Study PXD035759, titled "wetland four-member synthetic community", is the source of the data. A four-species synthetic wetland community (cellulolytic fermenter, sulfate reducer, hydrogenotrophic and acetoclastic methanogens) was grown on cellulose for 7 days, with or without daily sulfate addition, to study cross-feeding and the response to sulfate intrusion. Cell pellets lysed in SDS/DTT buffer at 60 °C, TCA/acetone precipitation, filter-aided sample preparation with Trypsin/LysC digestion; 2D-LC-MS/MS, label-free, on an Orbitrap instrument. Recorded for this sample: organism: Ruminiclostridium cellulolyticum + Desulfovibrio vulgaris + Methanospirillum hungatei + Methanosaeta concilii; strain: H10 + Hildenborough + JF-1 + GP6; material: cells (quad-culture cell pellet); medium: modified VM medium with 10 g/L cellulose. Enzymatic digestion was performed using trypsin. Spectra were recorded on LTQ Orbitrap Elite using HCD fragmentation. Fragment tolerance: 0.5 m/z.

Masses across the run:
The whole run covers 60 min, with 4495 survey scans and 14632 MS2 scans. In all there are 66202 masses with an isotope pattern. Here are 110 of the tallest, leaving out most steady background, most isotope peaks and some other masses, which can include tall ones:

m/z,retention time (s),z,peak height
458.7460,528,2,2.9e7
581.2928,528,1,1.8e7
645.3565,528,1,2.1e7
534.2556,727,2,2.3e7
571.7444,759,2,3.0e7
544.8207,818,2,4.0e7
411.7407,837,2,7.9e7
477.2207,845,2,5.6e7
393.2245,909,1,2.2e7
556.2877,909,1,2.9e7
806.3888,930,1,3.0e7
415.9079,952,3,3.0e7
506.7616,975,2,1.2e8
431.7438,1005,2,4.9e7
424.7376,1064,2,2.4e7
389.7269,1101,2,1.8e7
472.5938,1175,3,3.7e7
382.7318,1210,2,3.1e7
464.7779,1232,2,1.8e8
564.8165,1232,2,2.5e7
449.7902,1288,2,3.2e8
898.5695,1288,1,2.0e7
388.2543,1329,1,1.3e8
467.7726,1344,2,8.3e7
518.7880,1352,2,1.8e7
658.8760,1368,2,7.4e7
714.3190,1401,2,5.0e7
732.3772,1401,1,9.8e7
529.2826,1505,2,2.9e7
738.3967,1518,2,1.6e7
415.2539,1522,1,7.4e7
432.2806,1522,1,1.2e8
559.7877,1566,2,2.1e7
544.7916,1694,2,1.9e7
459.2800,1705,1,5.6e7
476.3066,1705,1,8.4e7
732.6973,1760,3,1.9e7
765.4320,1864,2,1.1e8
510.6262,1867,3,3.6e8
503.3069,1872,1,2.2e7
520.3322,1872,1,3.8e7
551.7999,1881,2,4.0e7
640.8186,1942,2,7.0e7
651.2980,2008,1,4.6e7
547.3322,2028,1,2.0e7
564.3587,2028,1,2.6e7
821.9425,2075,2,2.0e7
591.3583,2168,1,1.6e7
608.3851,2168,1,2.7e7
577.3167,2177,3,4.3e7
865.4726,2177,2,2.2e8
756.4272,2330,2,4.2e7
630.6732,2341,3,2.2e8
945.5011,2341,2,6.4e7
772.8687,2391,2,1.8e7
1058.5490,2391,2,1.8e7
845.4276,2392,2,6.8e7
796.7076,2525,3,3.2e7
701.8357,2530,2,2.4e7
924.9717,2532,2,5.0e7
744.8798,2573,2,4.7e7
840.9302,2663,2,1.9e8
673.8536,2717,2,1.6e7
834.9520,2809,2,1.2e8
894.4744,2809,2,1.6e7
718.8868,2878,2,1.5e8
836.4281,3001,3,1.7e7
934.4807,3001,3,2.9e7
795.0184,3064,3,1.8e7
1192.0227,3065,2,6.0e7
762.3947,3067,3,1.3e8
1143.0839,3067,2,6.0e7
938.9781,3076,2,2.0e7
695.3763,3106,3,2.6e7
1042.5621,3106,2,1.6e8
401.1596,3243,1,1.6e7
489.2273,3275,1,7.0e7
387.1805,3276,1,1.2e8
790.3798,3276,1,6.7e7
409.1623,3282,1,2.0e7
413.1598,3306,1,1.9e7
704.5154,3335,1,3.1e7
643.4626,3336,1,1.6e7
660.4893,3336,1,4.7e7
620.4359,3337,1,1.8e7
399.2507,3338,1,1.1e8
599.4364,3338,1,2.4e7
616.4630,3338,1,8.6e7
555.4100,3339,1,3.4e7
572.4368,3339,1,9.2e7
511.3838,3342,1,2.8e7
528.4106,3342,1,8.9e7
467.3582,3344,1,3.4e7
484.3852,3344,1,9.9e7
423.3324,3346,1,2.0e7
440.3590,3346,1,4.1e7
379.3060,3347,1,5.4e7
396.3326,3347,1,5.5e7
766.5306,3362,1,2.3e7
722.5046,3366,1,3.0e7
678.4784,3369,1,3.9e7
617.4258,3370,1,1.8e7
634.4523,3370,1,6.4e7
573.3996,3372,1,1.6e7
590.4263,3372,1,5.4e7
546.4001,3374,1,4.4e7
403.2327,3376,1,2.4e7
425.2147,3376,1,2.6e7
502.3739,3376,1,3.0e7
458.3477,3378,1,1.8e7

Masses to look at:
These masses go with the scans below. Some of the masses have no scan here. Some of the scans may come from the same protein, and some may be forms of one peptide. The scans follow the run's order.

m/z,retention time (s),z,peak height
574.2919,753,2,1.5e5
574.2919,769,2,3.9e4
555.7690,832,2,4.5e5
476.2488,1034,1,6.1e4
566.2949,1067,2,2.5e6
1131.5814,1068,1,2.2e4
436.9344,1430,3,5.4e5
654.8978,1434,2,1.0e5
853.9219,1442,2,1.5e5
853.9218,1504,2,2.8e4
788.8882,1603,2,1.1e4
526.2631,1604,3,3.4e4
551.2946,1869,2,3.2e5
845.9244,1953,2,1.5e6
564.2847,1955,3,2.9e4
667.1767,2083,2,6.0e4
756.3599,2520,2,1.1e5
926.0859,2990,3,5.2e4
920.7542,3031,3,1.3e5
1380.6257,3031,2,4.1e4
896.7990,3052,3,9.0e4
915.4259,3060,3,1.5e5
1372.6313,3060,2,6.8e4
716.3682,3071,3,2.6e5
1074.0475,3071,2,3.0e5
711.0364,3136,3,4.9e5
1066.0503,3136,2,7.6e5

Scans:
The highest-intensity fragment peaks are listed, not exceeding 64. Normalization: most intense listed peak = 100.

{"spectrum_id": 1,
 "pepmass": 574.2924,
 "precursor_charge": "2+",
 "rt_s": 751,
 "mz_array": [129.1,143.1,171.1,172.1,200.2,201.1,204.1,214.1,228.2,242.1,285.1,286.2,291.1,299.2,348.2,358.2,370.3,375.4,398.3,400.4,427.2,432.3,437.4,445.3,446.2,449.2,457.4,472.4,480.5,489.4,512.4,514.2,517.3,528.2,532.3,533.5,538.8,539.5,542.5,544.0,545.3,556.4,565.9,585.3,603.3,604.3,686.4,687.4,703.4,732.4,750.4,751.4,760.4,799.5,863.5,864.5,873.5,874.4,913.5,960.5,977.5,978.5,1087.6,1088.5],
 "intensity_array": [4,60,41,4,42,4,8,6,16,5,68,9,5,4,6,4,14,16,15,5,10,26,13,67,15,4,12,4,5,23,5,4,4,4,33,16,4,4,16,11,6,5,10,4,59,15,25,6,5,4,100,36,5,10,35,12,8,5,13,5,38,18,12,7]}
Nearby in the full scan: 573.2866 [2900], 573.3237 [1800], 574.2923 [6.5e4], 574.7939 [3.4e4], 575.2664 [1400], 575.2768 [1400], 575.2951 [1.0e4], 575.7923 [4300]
Proposed peptide: AVNIM(+15.99)ASPGSGK
Confidence in the match: almost certain
Protein: Hydrogenase accessory protein HypB (Ccel_3363, B8I1L7)
Peak identities: 129.1 is y1-18, 143.1 is a2, 171.1 is b2, 204.1 is y2, 285.1 is b3, 291.1 is y3, 348.2 is y4, 370.3 is a4, 398.3 is b4, 427.2 is y5-18, 432.3 is y9(2+), 445.3 is y5, 446.2 is y5 isotope, 489.4 is y10(2+), 514.2 is y6-18, 517.3 is a5, 528.2 is b5-17, 532.3 is y6, 538.8 is y11(2+), 545.3 is b5, 585.3 is y7-18, 603.3 is y7, 604.3 is y7 isotope, 686.4 is b7-17, 687.4 is b7-17 isotope, 703.4 is b7, 732.4 is y8-18, 750.4 is y8, 751.4 is y8 isotope, 863.5 is y9, 864.5 is y9 isotope, 960.5 is y10-17, 977.5 is y10, 978.5 is y10 isotope

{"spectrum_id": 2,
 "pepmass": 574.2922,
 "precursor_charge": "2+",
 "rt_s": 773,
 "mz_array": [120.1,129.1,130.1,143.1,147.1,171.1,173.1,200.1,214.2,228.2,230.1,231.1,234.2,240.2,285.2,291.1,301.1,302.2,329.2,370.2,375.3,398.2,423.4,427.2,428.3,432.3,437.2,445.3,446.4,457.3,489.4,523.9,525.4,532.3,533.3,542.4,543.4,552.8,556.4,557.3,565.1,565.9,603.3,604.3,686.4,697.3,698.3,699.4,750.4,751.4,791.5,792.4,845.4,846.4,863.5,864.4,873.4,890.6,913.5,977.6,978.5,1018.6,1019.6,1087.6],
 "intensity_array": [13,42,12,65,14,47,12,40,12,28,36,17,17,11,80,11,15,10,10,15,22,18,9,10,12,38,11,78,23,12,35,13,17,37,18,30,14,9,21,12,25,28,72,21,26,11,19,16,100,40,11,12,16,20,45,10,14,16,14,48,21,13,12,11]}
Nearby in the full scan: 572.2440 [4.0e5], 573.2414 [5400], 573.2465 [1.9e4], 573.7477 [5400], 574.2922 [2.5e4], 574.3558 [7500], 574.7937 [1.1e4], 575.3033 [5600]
The same precursor as scan 1 and at about the same time. The peaks in common include that scan's y5, y6, y7, y8, y9, y9(2+), y10 and y10(2+).
Proposed peptide: AVNIM(+15.99)ASPGSGK
Confidence in the match: almost certain
Protein: Hydrogenase accessory protein HypB (Ccel_3363, B8I1L7)
Peak identities: 129.1 is y1-18, 143.1 is a2, 147.1 is y1, 171.1 is b2, 285.2 is b3, 291.1 is y3, 370.2 is a4, 398.2 is b4, 427.2 is y5-18, 432.3 is y9(2+), 445.3 is y5, 446.4 is y5 isotope, 489.4 is y10(2+), 532.3 is y6, 603.3 is y7, 604.3 is y7 isotope, 686.4 is b7-17, 750.4 is y8, 751.4 is y8 isotope, 846.4 is y9-17, 863.5 is y9, 864.4 is y9 isotope, 977.6 is y10, 978.5 is y10 isotope

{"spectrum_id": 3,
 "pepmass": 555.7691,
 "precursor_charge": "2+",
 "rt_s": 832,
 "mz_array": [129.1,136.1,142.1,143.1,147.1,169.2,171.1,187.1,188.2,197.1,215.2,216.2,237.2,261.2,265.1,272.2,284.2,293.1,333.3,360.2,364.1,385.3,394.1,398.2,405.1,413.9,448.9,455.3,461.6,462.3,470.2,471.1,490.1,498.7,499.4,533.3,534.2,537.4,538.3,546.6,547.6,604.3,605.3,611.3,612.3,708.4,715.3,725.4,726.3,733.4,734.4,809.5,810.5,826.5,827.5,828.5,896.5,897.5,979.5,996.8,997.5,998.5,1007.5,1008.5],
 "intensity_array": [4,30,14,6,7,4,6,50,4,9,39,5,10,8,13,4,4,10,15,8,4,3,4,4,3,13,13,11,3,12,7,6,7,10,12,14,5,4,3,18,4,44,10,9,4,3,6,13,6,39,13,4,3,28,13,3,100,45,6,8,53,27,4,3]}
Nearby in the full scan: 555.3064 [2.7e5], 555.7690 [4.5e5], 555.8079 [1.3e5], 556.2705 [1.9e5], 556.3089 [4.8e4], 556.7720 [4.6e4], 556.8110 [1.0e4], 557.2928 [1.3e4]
Proposed peptide: ITYEAAEGEK
Confidence in the match: almost certain
Protein: Putative outer membrane protein (Ccel_1549, B8I275)
Peak identities: 129.1 is y1-18, 136.1 is Y immonium, 147.1 is y1, 187.1 is a2, 197.1 is b2-18, 215.2 is b2, 333.3 is y3, 360.2 is b3-18, 448.9 is y8(2+), 462.3 is y4, 499.4 is y9(2+), 533.3 is y5, 534.2 is y5 isotope, 546.6 is precursor-18(2+), 604.3 is y6, 605.3 is y6 isotope, 715.3 is y7-18, 733.4 is y7, 734.4 is y7 isotope, 896.5 is y8, 897.5 is y8 isotope, 979.5 is y9-18, 997.5 is y9, 998.5 is y9 isotope

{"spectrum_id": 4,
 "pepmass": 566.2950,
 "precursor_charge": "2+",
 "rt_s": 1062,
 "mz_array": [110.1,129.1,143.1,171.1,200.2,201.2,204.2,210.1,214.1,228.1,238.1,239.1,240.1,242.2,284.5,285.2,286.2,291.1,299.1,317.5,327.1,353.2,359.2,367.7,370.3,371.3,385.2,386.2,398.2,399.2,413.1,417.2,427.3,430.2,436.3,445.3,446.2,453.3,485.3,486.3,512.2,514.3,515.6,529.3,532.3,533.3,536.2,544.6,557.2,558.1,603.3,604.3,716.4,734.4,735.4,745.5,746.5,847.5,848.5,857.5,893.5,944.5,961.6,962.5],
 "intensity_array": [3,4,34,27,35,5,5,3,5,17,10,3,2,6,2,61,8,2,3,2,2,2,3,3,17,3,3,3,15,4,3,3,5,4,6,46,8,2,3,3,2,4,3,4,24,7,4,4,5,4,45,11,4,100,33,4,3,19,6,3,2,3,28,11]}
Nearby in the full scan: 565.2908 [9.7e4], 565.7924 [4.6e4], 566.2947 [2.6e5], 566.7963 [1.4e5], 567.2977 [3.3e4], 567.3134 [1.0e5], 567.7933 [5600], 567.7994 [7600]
Against scan 2, the neutral mass is about 15.99 Da lighter. The peaks in common include that scan's b2, b3, b4, y3, y5, y6 and y7. Shifted by that mass: that scan's y8 to 734.4, y9 to 847.5, y10 to 961.6.
Proposed peptide: AVNIMASPGSGK
Confidence in the match: almost certain
Protein: Hydrogenase accessory protein HypB (Ccel_3363, B8I1L7)
Peak identities: 129.1 is y1-18, 143.1 is a2, 171.1 is b2, 204.2 is y2, 285.2 is b3, 291.1 is y3, 367.7 is y8(2+), 370.3 is a4, 398.2 is b4, 399.2 is b4 isotope, 427.3 is y5-18, 445.3 is y5, 446.2 is y5 isotope, 512.2 is b5-17, 514.3 is y6-18, 529.3 is b5, 532.3 is y6, 533.3 is y6 isotope, 603.3 is y7, 604.3 is y7 isotope, 716.4 is y8-18, 734.4 is y8, 735.4 is y8 isotope, 847.5 is y9, 848.5 is y9 isotope, 944.5 is y10-17, 961.6 is y10, 962.5 is y10 isotope

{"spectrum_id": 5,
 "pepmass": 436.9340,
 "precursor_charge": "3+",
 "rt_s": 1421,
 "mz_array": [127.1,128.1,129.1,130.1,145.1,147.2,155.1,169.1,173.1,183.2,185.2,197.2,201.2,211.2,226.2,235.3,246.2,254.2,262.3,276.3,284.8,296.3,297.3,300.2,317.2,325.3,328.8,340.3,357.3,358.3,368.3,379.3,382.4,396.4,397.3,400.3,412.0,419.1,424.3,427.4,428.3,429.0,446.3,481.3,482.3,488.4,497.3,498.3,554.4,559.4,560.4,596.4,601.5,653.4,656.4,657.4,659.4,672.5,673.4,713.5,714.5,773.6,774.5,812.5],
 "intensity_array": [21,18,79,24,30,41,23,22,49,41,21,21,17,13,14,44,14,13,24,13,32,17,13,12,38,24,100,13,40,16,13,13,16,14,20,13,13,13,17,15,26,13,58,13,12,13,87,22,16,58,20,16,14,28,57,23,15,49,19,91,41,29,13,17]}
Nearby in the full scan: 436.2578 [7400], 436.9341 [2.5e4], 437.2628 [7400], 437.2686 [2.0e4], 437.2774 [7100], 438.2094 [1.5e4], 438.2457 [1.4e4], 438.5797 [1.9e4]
Proposed peptide: TAKPVVGPIEGLK
Confidence in the match: almost certain
Protein: Putative outer membrane protein (Ccel_1549, B8I275)
Peak identities: 129.1 is y1-18, 147.2 is y1, 155.1 is b2-18, 173.1 is b2, 300.2 is y3-17, 317.2 is y3, 328.8 is y6(2+), 357.3 is y7(2+), 428.3 is y4-18, 446.3 is y4, 497.3 is b5, 498.3 is b5 isotope, 559.4 is y5, 560.4 is y5 isotope, 596.4 is b6, 653.4 is b7, 656.4 is y6, 657.4 is y6 isotope, 713.5 is y7, 714.5 is y7 isotope, 812.5 is y8

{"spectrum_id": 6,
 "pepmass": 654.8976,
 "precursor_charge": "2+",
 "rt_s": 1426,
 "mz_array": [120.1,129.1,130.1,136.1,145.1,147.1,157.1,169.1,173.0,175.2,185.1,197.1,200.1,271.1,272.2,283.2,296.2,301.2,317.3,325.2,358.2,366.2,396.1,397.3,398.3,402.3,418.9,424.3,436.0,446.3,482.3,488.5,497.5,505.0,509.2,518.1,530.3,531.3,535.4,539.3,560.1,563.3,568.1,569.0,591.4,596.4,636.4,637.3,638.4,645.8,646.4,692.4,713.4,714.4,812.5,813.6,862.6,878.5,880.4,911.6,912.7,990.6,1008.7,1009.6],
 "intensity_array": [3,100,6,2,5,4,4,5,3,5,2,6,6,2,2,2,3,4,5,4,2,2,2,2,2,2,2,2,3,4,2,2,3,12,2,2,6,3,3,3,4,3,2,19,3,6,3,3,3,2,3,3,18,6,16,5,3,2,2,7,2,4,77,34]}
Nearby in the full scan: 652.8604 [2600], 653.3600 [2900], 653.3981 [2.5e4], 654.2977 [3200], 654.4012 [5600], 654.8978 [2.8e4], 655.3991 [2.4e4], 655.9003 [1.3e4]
Same neutral mass as scan 5, at another charge and at about the same time. Recurring here: scan 5's b2, b5, b6, y1, y3, y4, y7 and y8.
Proposed peptide: TAKPVVGPIEGLK
Confidence in the match: almost certain
Protein: Putative outer membrane protein (Ccel_1549, B8I275)
Peak identities: 129.1 is y1-18, 145.1 is a2, 147.1 is y1, 173.0 is b2, 283.2 is b3-18, 301.2 is b3, 317.3 is y3, 398.3 is b4, 446.3 is y4, 497.5 is b5, 505.0 is y10(2+), 569.0 is y11(2+), 596.4 is b6, 636.4 is b7-17, 713.4 is y7, 714.4 is y7 isotope, 812.5 is y8, 813.6 is y8 isotope, 911.6 is y9, 912.7 is y9 isotope, 990.6 is y10-18, 1008.7 is y10, 1009.6 is y10 isotope

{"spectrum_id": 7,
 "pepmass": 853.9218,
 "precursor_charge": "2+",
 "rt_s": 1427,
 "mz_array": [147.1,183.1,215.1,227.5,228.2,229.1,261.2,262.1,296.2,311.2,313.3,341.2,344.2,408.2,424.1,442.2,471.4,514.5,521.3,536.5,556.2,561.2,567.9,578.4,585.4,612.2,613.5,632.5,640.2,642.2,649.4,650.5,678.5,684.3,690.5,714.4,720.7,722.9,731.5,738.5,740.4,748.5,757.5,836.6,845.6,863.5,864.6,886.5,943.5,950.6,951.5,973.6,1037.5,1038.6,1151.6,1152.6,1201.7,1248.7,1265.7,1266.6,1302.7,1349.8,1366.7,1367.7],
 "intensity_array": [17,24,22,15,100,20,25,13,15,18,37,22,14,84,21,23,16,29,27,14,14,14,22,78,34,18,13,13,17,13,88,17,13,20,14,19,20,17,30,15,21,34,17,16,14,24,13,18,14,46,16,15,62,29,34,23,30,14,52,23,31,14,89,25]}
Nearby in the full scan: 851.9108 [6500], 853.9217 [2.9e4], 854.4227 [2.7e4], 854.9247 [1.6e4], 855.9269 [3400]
Proposed peptide: AGVLTNNSSDVAGIM(+15.99)NK
Confidence in the match: almost certain
Protein: Homocysteine S-methyltransferase (Ccel_1861, B8I366)
Peak identities: 147.1 is y1, 228.2 is b3, 261.2 is y2, 313.3 is a4, 341.2 is b4, 408.2 is y3, 442.2 is b5, 521.3 is y4, 578.4 is y5, 649.4 is y6, 650.5 is y6 isotope, 740.4 is b8-17 or y14(2+), 748.5 is y7, 757.5 is b8, 863.5 is y8, 864.6 is y8 isotope, 950.6 is y9, 951.5 is y9 isotope, 1037.5 is y10, 1038.6 is y10 isotope, 1151.6 is y11, 1152.6 is y11 isotope, 1265.7 is y12, 1266.6 is y12 isotope, 1366.7 is y13, 1367.7 is y13 isotope

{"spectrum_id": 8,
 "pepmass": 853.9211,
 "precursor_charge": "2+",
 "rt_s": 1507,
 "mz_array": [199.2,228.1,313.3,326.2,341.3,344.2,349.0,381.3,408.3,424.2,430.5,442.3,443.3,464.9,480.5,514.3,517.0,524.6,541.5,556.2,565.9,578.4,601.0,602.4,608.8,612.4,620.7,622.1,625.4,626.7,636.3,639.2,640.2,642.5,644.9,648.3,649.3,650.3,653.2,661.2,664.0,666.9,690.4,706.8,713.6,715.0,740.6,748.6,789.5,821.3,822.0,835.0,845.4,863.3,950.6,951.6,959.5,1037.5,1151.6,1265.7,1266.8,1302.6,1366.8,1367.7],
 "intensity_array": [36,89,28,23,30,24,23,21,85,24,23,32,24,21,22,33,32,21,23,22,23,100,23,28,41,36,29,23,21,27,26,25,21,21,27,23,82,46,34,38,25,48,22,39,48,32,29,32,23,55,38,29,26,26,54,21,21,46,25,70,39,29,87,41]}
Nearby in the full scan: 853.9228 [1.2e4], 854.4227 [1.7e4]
The same precursor as scan 7. The peaks in common include that scan's y6, y7, y8, y9, y10, y11, y12 and y13.
Proposed peptide: AGVLTNNSSDVAGIM(+15.99)NK
Confidence in the match: almost certain
Protein: Homocysteine S-methyltransferase (Ccel_1861, B8I366)
Peak identities: 228.1 is b3, 313.3 is a4, 341.3 is b4, 408.3 is y3, 442.3 is b5, 556.2 is b6, 578.4 is y5, 642.5 is a7, 649.3 is y6, 740.6 is b8-17 or y14(2+), 748.6 is y7, 863.3 is y8, 950.6 is y9, 951.6 is y9 isotope, 959.5 is b10, 1037.5 is y10, 1151.6 is y11, 1265.7 is y12, 1266.8 is y12 isotope, 1366.8 is y13, 1367.7 is y13 isotope

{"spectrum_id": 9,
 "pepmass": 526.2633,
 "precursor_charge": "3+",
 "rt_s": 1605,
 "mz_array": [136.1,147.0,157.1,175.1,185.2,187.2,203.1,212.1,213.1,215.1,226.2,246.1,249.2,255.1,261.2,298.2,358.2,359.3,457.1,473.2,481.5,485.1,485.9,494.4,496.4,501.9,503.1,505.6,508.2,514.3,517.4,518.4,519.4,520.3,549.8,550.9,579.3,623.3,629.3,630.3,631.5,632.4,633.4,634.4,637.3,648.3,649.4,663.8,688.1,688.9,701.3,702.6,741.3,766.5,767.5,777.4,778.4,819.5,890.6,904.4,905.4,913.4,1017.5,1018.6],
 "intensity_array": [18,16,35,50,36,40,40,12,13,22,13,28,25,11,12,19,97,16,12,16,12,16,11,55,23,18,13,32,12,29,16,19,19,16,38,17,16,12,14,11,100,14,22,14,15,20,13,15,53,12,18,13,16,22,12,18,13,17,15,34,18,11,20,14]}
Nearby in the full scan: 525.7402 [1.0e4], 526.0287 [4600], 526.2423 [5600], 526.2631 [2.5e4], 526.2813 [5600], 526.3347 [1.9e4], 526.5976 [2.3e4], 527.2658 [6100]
Proposed peptide: TTIYANFHGVDPNK
Confidence in the match: almost certain
Protein: Putative outer membrane protein (Ccel_1549, B8I275)
Peak identities: 136.1 is Y immonium, 147.0 is y1, 175.1 is a2, 185.2 is b2-18, 203.1 is b2, 261.2 is y2, 298.2 is b3-18, 358.2 is y3, 359.3 is y3 isotope, 473.2 is y4, 494.4 is b9-18(2+), 514.3 is y9(2+), 549.8 is y10(2+), 629.3 is y6, 631.5 is y11(2+), 688.1 is y12(2+), 766.5 is y7, 767.5 is y7 isotope, 913.4 is y8

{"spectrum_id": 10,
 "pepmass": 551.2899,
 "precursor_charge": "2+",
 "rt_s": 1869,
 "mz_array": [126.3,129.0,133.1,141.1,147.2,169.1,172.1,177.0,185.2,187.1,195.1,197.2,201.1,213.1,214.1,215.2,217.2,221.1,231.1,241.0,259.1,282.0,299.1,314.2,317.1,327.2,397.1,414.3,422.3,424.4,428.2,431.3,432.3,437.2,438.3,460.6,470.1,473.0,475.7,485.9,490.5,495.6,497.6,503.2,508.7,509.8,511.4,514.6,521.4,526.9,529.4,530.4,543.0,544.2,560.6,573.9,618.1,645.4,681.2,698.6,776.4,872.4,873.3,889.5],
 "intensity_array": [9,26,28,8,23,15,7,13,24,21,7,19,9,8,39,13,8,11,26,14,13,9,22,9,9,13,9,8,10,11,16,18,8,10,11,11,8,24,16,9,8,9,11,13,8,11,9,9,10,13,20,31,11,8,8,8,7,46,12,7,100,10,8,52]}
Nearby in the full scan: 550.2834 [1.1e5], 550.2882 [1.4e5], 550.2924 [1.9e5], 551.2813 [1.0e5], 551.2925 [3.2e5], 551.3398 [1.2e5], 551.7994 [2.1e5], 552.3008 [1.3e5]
Proposed peptide: unassigned

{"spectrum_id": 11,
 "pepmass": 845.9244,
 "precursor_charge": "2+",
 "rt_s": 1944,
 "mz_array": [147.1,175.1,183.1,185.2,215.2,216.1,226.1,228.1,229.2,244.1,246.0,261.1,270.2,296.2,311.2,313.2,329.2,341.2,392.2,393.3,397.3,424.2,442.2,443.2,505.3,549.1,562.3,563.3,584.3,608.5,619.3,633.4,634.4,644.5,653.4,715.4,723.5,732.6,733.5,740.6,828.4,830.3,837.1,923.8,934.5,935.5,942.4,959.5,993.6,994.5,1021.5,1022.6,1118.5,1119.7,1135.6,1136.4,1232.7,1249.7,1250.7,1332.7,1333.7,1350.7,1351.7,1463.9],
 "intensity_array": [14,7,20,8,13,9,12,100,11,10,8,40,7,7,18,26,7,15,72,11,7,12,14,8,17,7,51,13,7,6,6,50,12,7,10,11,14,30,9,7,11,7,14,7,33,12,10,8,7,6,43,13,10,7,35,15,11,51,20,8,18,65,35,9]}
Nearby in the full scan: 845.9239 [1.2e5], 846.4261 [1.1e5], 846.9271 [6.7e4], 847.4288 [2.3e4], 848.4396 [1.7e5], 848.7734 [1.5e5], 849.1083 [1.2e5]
Against scan 8, this peptide measures about 15.99 Da lighter. Recurring here: scan 8's b3, b4, b5 and b10. Shifted by that mass: that scan's y3 to 392.2, y5 to 562.3, y6 to 633.4, y9 to 934.5, y10 to 1021.5.
Proposed peptide: AGVLTNNSSDVAGIMNK
Confidence in the match: almost certain
Protein: Homocysteine S-methyltransferase (Ccel_1861, B8I366)
Peak identities: 147.1 is y1, 228.1 is b3, 244.1 is y2-17, 261.1 is y2, 313.2 is a4, 341.2 is b4, 392.2 is y3, 393.3 is y3 isotope, 424.2 is b5-18, 442.2 is b5, 505.3 is y4, 562.3 is y5, 563.3 is y5 isotope, 633.4 is y6, 634.4 is y6 isotope, 653.4 is b7-17, 715.4 is y7-17, 723.5 is y14-18(2+), 732.6 is y7 or y14(2+), 830.3 is y8-17, 837.1 is precursor-18(2+), 934.5 is y9, 935.5 is y9 isotope, 942.4 is b10-17, 959.5 is b10, 1021.5 is y10, 1022.6 is y10 isotope, 1118.5 is y11-17, 1135.6 is y11, 1136.4 is y11 isotope, 1249.7 is y12, 1250.7 is y12 isotope, 1332.7 is y13-18, 1333.7 is y13-17, 1350.7 is y13, 1351.7 is y13 isotope, 1463.9 is y14

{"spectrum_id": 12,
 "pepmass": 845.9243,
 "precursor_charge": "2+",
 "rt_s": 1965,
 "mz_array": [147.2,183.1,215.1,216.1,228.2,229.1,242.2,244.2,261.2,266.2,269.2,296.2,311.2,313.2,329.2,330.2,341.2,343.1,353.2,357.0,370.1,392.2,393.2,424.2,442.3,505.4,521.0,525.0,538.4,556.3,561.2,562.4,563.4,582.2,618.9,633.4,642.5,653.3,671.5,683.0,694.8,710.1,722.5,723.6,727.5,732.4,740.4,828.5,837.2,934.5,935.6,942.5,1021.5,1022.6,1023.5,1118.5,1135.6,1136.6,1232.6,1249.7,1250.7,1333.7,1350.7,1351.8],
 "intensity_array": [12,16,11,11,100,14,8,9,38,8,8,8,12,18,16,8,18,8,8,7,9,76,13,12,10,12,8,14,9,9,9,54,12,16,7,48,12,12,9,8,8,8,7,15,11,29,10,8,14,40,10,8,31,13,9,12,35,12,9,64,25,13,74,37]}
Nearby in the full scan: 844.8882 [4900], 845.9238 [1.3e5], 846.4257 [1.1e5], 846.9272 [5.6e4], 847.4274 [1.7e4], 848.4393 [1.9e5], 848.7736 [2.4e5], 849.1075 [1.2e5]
The same precursor as scan 11 and at about the same time. The peaks in common include that scan's y4, y5, y6, y9, y10, y11, y12 and y13.
Proposed peptide: AGVLTNNSSDVAGIMNK
Confidence in the match: almost certain
Protein: Homocysteine S-methyltransferase (Ccel_1861, B8I366)
Peak identities: 147.2 is y1, 228.2 is b3, 244.2 is y2-17, 261.2 is y2, 313.2 is a4, 341.2 is b4, 392.2 is y3, 393.2 is y3 isotope, 424.2 is b5-18 or y8(2+), 442.3 is b5, 505.4 is y4, 538.4 is b6-18, 556.3 is b6, 562.4 is y5, 563.4 is y5 isotope, 633.4 is y6, 642.5 is a7, 732.4 is y7, 740.4 is b8-17, 837.2 is precursor-18(2+), 934.5 is y9, 935.6 is y9 isotope, 942.5 is b10-17, 1021.5 is y10, 1022.6 is y10 isotope, 1118.5 is y11-17, 1135.6 is y11, 1136.6 is y11 isotope, 1232.6 is y12-17, 1249.7 is y12, 1250.7 is y12 isotope, 1333.7 is y13-17, 1350.7 is y13, 1351.8 is y13 isotope

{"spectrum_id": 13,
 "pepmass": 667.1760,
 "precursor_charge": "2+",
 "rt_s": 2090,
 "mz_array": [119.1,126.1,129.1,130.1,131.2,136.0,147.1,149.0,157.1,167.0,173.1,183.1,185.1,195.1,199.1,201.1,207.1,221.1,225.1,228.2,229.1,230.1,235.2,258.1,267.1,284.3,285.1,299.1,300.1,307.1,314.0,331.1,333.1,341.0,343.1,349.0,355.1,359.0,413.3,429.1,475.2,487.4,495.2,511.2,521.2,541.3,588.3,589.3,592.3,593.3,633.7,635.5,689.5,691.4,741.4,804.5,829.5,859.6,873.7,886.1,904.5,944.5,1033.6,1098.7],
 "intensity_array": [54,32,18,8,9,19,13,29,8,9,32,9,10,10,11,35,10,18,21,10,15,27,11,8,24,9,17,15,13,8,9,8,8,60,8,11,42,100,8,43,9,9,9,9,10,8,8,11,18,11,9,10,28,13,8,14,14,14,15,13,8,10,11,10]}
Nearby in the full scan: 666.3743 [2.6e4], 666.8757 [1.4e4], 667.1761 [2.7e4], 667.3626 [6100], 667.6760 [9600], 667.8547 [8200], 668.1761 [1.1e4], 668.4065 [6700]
Proposed peptide: no confident match

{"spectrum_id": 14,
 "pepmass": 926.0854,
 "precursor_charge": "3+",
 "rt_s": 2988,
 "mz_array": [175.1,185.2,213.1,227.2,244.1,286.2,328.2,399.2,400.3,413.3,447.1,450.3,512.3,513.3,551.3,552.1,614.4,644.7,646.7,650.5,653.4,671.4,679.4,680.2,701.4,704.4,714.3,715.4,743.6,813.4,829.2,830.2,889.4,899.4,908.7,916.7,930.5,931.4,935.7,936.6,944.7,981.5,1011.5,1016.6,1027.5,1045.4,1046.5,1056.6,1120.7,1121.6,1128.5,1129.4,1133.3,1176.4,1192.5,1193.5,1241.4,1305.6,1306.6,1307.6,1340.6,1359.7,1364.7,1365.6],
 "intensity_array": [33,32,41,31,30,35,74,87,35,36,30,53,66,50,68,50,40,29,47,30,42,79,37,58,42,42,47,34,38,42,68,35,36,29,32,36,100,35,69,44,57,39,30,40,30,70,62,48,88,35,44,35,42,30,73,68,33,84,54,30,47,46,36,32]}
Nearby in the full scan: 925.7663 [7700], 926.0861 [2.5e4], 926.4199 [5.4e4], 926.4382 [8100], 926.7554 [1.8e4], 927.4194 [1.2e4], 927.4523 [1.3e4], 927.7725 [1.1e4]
Proposed peptide: IVDAIFDDPNGNSIIM(+15.99)DTDYTGM(+15.99)AR
Confidence in the match: almost certain
Protein: Putative outer membrane protein (Ccel_1549, B8I275)
Peak identities: 175.1 is y1, 185.2 is a2, 213.1 is b2, 328.2 is b3, 399.2 is b4, 450.3 is y4, 512.3 is b5, 551.3 is y5, 714.3 is y6, 829.2 is y7, 830.2 is y7 isotope, 889.4 is b8, 930.5 is y8, 931.4 is y8 isotope, 944.7 is y17(2+), 1027.5 is y9-18, 1045.4 is y9, 1133.3 is y20(2+), 1192.5 is y10, 1193.5 is y10 isotope, 1305.6 is y11, 1306.6 is y11 isotope

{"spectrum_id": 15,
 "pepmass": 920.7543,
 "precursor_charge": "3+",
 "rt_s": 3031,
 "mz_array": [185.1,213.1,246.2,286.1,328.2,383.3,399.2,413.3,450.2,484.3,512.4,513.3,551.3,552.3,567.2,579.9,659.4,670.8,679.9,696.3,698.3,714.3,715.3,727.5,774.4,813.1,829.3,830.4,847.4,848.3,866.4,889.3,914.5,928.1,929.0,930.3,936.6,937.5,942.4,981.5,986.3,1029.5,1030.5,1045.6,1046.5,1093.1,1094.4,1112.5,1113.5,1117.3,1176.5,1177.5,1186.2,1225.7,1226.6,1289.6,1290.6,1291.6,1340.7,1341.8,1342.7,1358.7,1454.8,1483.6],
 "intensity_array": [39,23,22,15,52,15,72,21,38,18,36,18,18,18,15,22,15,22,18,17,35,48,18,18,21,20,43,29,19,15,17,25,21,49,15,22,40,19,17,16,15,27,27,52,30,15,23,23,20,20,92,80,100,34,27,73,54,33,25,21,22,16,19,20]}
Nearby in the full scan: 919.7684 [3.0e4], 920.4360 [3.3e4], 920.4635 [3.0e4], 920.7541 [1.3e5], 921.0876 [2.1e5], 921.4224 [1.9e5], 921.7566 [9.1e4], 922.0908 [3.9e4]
Compared with scan 14, this peptide measures about 15.99 Da lighter. The peaks in common include that scan's b4, b5, b8, y4, y5, y6, y7 and y8. Shifted by that mass, divided by the ion's charge: scan 14's y10 to 1176.5, y11 to 1289.6, y17(2+) to 936.6.
Proposed peptide: IVDAIFDDPNGNSIIMDTDYTGM(+15.99)AR
Confidence in the match: almost certain
Protein: Putative outer membrane protein (Ccel_1549, B8I275)
Peak identities: 185.1 is a2, 213.1 is b2, 246.2 is y2, 328.2 is b3, 399.2 is b4, 450.2 is y4, 484.3 is a5, 512.4 is b5, 551.3 is y5, 659.4 is b6, 679.9 is b13(2+), 696.3 is y6-18, 714.3 is y6, 715.3 is y6 isotope, 727.5 is b14-18(2+), 774.4 is b7, 829.3 is y7, 830.4 is y7 isotope, 889.3 is b8, 930.3 is y8, 936.6 is y17(2+), 1176.5 is y10, 1177.5 is y10 isotope, 1289.6 is y11, 1290.6 is y11 isotope, 1358.7 is b13

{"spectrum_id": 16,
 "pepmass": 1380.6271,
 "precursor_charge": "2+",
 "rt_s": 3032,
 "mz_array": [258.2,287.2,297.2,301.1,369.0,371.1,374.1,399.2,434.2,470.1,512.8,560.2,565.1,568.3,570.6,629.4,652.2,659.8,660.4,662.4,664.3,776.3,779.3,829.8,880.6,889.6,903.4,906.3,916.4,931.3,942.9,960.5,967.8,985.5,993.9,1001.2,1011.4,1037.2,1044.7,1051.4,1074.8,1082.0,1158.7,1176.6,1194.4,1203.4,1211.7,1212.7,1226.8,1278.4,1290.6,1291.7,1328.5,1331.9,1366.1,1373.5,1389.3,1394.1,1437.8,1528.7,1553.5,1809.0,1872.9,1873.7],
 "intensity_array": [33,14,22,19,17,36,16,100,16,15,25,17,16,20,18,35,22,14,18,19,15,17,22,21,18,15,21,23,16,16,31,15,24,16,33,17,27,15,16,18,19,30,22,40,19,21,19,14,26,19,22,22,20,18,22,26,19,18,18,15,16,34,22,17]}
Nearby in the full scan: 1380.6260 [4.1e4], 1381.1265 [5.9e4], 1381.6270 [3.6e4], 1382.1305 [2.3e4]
The same neutral mass as scan 15, at another charge and at about the same time. A modification may sit on another residue here, which would move the fragments between the two sites. Shared peaks include scan 15's b4, b8 and y10.
Proposed peptide: IVDAIFDDPNGNSIIM(+15.99)DTDYTGMAR
Confidence in the match: more likely than not
Other candidates: IVDAIFDDPNGNSIIMDTDYTGM(+15.99)AR - less likely
Too few site-determining ions to place the modification firmly.
Protein: Putative outer membrane protein (Ccel_1549, B8I275)
Peak identities (best match): 399.2 is b4, 434.2 is y4, 889.6 is b8, 993.9 is y18(2+), 1176.6 is y10

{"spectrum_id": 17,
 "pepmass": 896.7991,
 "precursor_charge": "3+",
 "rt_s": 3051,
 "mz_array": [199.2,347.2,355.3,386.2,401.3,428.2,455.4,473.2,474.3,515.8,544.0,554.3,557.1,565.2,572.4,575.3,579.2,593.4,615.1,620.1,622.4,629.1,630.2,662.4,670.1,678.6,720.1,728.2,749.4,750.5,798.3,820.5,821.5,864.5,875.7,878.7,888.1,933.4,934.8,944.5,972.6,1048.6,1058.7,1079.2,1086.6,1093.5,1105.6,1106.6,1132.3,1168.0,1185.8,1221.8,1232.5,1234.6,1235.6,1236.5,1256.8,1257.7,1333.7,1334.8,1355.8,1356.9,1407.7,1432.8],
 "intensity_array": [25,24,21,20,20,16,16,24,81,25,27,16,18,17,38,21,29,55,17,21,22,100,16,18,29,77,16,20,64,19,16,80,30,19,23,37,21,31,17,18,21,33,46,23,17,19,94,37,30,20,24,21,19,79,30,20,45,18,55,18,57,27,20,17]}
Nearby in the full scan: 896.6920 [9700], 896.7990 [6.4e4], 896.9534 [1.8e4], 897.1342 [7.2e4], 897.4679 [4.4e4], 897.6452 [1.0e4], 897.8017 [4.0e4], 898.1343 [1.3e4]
Proposed peptide: LIQAFGDRANVAVVEGDIASSIDAEK
Confidence in the match: almost certain
Protein: Hydrogenase accessory protein HypB (Ccel_3363, B8I1L7)
Peak identities: 199.2 is a2, 347.2 is y3, 355.3 is b3, 544.0 is b10(2+), 575.3 is y5, 593.4 is b11(2+), 629.1 is b12(2+), 662.4 is y6, 678.6 is b13(2+), 728.2 is b14(2+), 749.4 is y7, 750.5 is y7 isotope, 820.5 is y8, 821.5 is y8 isotope, 878.7 is b17(2+), 933.4 is y9, 944.5 is a9, 972.6 is b9 or y19(2+), 1048.6 is y10, 1058.7 is y21(2+), 1086.6 is b10, 1105.6 is y11, 1106.6 is y11 isotope, 1132.3 is y22(2+), 1168.0 is y23(2+), 1185.8 is b11, 1234.6 is y12, 1235.6 is y12 isotope, 1256.8 is b12, 1257.7 is b12 isotope, 1333.7 is y13, 1334.8 is y13 isotope, 1355.8 is b13, 1356.9 is b13 isotope, 1432.8 is y14

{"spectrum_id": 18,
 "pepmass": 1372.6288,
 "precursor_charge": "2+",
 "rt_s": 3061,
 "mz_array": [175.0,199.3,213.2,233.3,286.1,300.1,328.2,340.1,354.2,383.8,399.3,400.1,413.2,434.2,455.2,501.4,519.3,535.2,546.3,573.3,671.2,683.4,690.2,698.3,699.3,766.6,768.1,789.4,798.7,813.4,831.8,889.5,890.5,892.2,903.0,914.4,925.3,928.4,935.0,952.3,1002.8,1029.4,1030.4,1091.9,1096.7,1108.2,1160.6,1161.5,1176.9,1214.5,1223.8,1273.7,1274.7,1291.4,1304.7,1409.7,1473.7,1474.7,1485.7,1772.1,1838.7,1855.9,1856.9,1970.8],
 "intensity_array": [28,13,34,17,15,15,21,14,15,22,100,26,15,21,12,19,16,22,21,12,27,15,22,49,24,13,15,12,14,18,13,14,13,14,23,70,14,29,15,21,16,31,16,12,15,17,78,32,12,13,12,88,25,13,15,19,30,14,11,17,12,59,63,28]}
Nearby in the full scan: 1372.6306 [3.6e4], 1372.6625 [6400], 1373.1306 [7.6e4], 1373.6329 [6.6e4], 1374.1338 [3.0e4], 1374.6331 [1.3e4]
Compared with scan 15, the neutral mass is about 16.00 Da lighter. Shared peaks include that scan's b2, b3, b4 and b8. Shifted by that mass: that scan's y4 to 434.2, y5 to 535.2, y6 to 698.3, y7 to 813.4, y8 to 914.4.
Proposed peptide: IVDAIFDDPNGNSIIMDTDYTGMAR
Confidence in the match: almost certain
Protein: Putative outer membrane protein (Ccel_1549, B8I275)
Peak identities: 175.0 is y1, 213.2 is b2, 300.1 is a3, 328.2 is b3, 399.3 is b4, 434.2 is y4, 535.2 is y5, 698.3 is y6, 699.3 is y6 isotope, 813.4 is y7, 889.5 is b8, 914.4 is y8, 928.4 is y17(2+), 1029.4 is y9, 1030.4 is y9 isotope, 1160.6 is y10, 1161.5 is y10 isotope, 1273.7 is y11, 1274.7 is y11 isotope, 1473.7 is y13, 1474.7 is y13 isotope, 1855.9 is y17, 1856.9 is y17 isotope, 1970.8 is y18

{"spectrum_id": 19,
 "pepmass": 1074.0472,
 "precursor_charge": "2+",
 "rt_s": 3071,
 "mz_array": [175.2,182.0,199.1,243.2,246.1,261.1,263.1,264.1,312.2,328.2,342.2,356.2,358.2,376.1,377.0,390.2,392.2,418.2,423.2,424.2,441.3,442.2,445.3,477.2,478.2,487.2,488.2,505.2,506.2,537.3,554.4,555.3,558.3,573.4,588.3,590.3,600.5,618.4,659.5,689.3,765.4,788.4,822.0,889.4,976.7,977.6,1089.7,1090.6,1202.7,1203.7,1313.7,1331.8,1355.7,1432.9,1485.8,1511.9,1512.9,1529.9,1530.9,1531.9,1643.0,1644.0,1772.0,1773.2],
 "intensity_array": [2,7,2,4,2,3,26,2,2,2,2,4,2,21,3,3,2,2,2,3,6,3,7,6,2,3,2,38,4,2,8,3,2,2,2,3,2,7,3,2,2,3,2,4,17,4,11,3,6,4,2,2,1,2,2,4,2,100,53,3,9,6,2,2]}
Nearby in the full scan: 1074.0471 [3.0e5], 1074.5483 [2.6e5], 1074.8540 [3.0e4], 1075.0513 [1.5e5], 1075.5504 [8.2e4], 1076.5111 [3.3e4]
Proposed peptide: DM(+15.99)LEIPTEIISTETLGNVR
Confidence in the match: almost certain
Protein: Putative outer membrane protein (Ccel_1549, B8I275)
Peak identities: 175.2 is y1, 246.1 is b2-17, 263.1 is b2, 358.2 is b3-18, 376.1 is b3, 377.0 is b3 isotope, 445.3 is y4, 477.2 is a4, 487.2 is b4-18, 505.2 is b4, 506.2 is b4 isotope, 590.3 is a5, 618.4 is b5, 659.5 is y6, 976.7 is y9, 977.6 is y9 isotope, 1089.7 is y10, 1090.6 is y10 isotope, 1202.7 is y11, 1203.7 is y11 isotope, 1313.7 is y12-18, 1511.9 is y14-18, 1529.9 is y14, 1530.9 is y14 isotope, 1643.0 is y15, 1644.0 is y15 isotope

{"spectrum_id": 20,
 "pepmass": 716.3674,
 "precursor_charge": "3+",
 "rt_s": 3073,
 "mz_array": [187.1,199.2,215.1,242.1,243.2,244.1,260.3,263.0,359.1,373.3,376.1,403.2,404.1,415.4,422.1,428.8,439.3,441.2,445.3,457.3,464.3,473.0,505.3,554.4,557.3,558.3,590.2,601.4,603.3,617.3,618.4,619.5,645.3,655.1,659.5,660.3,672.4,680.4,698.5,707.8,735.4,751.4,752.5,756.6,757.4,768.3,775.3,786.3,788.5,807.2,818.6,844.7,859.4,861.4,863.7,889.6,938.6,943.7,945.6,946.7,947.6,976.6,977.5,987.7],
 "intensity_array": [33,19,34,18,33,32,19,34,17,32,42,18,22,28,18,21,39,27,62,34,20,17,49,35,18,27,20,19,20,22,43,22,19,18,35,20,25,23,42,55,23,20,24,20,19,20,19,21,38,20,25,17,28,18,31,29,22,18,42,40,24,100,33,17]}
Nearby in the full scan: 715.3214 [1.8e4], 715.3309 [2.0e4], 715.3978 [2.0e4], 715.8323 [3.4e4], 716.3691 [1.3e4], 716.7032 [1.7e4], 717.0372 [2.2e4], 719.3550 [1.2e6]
The same neutral mass as scan 19, in a different charge state and at about the same time. The peaks in common include scan 19's b2, b4, b5, y4, y6 and y9.
Proposed peptide: DM(+15.99)LEIPTEIISTETLGNVR
Confidence in the match: almost certain
Protein: Putative outer membrane protein (Ccel_1549, B8I275)
Peak identities: 263.0 is b2, 445.3 is y4, 505.3 is b4, 618.4 is b5, 619.5 is b5 isotope, 659.5 is y6, 680.4 is b12(2+), 756.6 is y14-18(2+), 788.5 is y7, 889.6 is y8, 945.6 is b8, 976.6 is y9, 977.5 is y9 isotope

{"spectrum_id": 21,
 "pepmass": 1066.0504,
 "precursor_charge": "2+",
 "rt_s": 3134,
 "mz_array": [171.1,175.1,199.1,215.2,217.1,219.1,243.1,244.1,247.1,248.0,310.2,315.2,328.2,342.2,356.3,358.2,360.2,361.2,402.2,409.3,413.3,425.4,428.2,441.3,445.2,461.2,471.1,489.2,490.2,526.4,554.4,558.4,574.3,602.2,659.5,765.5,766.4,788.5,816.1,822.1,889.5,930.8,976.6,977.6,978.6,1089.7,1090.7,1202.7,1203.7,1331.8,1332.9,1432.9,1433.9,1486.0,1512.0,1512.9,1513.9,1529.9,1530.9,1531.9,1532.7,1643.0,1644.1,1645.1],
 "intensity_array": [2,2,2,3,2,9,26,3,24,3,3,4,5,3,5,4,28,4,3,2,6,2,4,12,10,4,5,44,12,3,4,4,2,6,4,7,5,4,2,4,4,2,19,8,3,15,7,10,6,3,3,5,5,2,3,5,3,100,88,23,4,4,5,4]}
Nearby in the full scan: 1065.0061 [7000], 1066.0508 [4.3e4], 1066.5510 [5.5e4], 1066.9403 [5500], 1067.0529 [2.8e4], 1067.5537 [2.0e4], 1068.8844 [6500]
Compared with scan 19, the neutral mass is about 15.99 Da lighter. The peaks in common include scan 19's y1, y4, y6, y9, y10, y11, y14 and y15. Moved by the same mass: that scan's b2 to 247.1, b3 to 360.2, b4 to 489.2.
Proposed peptide: DMLEIPTEIISTETLGNVR
Confidence in the match: almost certain
Protein: Putative outer membrane protein (Ccel_1549, B8I275)
Peak identities: 175.1 is y1, 219.1 is a2, 247.1 is b2, 342.2 is b3-18, 360.2 is b3, 361.2 is b3 isotope, 428.2 is y4-17, 445.2 is y4, 461.2 is a4, 471.1 is b4-18, 489.2 is b4, 490.2 is b4 isotope, 558.4 is y5, 574.3 is a5, 659.5 is y6, 765.5 is y14(2+), 788.5 is y7, 822.1 is y15(2+), 889.5 is y8, 976.6 is y9, 977.6 is y9 isotope, 1089.7 is y10, 1090.7 is y10 isotope, 1202.7 is y11, 1203.7 is y11 isotope, 1331.8 is y12, 1332.9 is y12 isotope, 1432.9 is y13, 1433.9 is y13 isotope, 1512.0 is y14-18, 1512.9 is y14-17, 1513.9 is y14-17 isotope, 1529.9 is y14, 1530.9 is y14 isotope, 1643.0 is y15, 1644.1 is y15 isotope

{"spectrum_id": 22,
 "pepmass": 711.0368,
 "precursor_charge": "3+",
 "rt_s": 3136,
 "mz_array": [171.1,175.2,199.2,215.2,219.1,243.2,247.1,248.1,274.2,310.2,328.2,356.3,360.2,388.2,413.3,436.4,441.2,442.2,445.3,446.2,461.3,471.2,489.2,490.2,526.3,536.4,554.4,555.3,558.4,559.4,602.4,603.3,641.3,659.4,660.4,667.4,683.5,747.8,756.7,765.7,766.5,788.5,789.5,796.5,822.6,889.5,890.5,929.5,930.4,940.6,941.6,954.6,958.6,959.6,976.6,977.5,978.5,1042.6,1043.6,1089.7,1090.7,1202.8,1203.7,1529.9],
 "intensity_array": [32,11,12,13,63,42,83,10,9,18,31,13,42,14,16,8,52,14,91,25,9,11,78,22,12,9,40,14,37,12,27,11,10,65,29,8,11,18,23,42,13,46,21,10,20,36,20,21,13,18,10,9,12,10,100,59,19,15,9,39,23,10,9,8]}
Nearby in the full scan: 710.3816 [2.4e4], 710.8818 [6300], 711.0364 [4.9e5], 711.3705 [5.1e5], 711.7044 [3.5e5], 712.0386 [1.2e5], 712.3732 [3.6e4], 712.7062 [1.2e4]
Same neutral mass as scan 21, in a different charge state and at about the same time. Shared peaks include scan 21's y6, y7, y8, y9, y10, y11, y14 and y14(2+).
Proposed peptide: DMLEIPTEIISTETLGNVR
Confidence in the match: almost certain
Protein: Putative outer membrane protein (Ccel_1549, B8I275)
Peak identities: 175.2 is y1, 219.1 is a2, 247.1 is b2, 274.2 is y2, 360.2 is b3, 388.2 is y3, 445.3 is y4, 446.2 is y4 isotope, 461.3 is a4, 471.2 is b4-18, 489.2 is b4, 490.2 is b4 isotope, 536.4 is y10-18(2+), 558.4 is y5, 559.4 is y5 isotope, 602.4 is b5, 603.3 is b5 isotope, 641.3 is y6-18, 659.4 is y6, 660.4 is y6 isotope, 756.7 is y14-18(2+), 765.7 is y14(2+), 788.5 is y7, 789.5 is y7 isotope, 889.5 is y8, 890.5 is y8 isotope, 929.5 is b8, 930.4 is b8 isotope, 958.6 is y9-18, 976.6 is y9, 977.5 is y9 isotope, 1042.6 is b9, 1043.6 is b9 isotope, 1089.7 is y10, 1090.7 is y10 isotope, 1202.8 is y11, 1529.9 is y14

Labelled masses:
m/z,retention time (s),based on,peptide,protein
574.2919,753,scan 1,AVNIM(+15.99)ASPGSGK,Hydrogenase accessory protein HypB (B8I1L7)
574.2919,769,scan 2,AVNIM(+15.99)ASPGSGK,Hydrogenase accessory protein HypB (B8I1L7)
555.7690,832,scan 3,ITYEAAEGEK,Putative outer membrane protein (B8I275)
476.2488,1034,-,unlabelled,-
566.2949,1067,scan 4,AVNIMASPGSGK,Hydrogenase accessory protein HypB (B8I1L7)
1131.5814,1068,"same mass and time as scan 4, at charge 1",AVNIMASPGSGK,Hydrogenase accessory protein HypB (B8I1L7)
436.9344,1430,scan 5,TAKPVVGPIEGLK,Putative outer membrane protein (B8I275)
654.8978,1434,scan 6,TAKPVVGPIEGLK,Putative outer membrane protein (B8I275)
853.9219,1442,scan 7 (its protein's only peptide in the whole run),AGVLTNNSSDVAGIM(+15.99)NK,Homocysteine S-methyltransferase (B8I366) (rests on one peptide)
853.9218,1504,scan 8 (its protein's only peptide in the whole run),AGVLTNNSSDVAGIM(+15.99)NK,Homocysteine S-methyltransferase (B8I366) (rests on one peptide)
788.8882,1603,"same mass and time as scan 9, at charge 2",TTIYANFHGVDPNK,Putative outer membrane protein (B8I275)
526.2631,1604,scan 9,TTIYANFHGVDPNK,Putative outer membrane protein (B8I275)
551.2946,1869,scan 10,unlabelled,-
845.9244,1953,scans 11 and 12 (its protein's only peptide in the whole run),AGVLTNNSSDVAGIMNK,Homocysteine S-methyltransferase (B8I366) (rests on one peptide)
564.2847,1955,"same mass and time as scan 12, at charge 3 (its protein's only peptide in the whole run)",AGVLTNNSSDVAGIMNK,Homocysteine S-methyltransferase (B8I366) (rests on one peptide)
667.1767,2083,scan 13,unlabelled,-
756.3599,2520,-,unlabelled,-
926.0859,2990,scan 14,IVDAIFDDPNGNSIIM(+15.99)DTDYTGM(+15.99)AR,Putative outer membrane protein (B8I275)
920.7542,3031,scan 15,IVDAIFDDPNGNSIIMDTDYTGM(+15.99)AR,Putative outer membrane protein (B8I275)
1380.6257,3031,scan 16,IVDAIFDDPNGNSIIM(+15.99)DTDYTGMAR (site uncertain),Putative outer membrane protein (B8I275)
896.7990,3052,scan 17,LIQAFGDRANVAVVEGDIASSIDAEK,Hydrogenase accessory protein HypB (B8I1L7)
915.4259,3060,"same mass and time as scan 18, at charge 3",IVDAIFDDPNGNSIIMDTDYTGMAR,Putative outer membrane protein (B8I275)
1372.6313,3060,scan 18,IVDAIFDDPNGNSIIMDTDYTGMAR,Putative outer membrane protein (B8I275)
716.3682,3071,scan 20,DM(+15.99)LEIPTEIISTETLGNVR,Putative outer membrane protein (B8I275)
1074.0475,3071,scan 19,DM(+15.99)LEIPTEIISTETLGNVR,Putative outer membrane protein (B8I275)
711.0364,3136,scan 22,DMLEIPTEIISTETLGNVR,Putative outer membrane protein (B8I275)
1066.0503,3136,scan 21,DMLEIPTEIISTETLGNVR,Putative outer membrane protein (B8I275)

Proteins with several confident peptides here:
- Scans 1, 2, 4 and 17: 2 peptides of Hydrogenase accessory protein HypB (Ccel_3363, B8I1L7). These scans cover residues 31-42 and 49-74 of its 220 residues.
- Scans 3, 5, 6, 9, 14, 15, 16, 18, 19, 20, 21 and 22: 5 peptides of Putative outer membrane protein (Ccel_1549, B8I275). These scans cover residues 63-72, 185-198 and 578-634 of its 644 residues.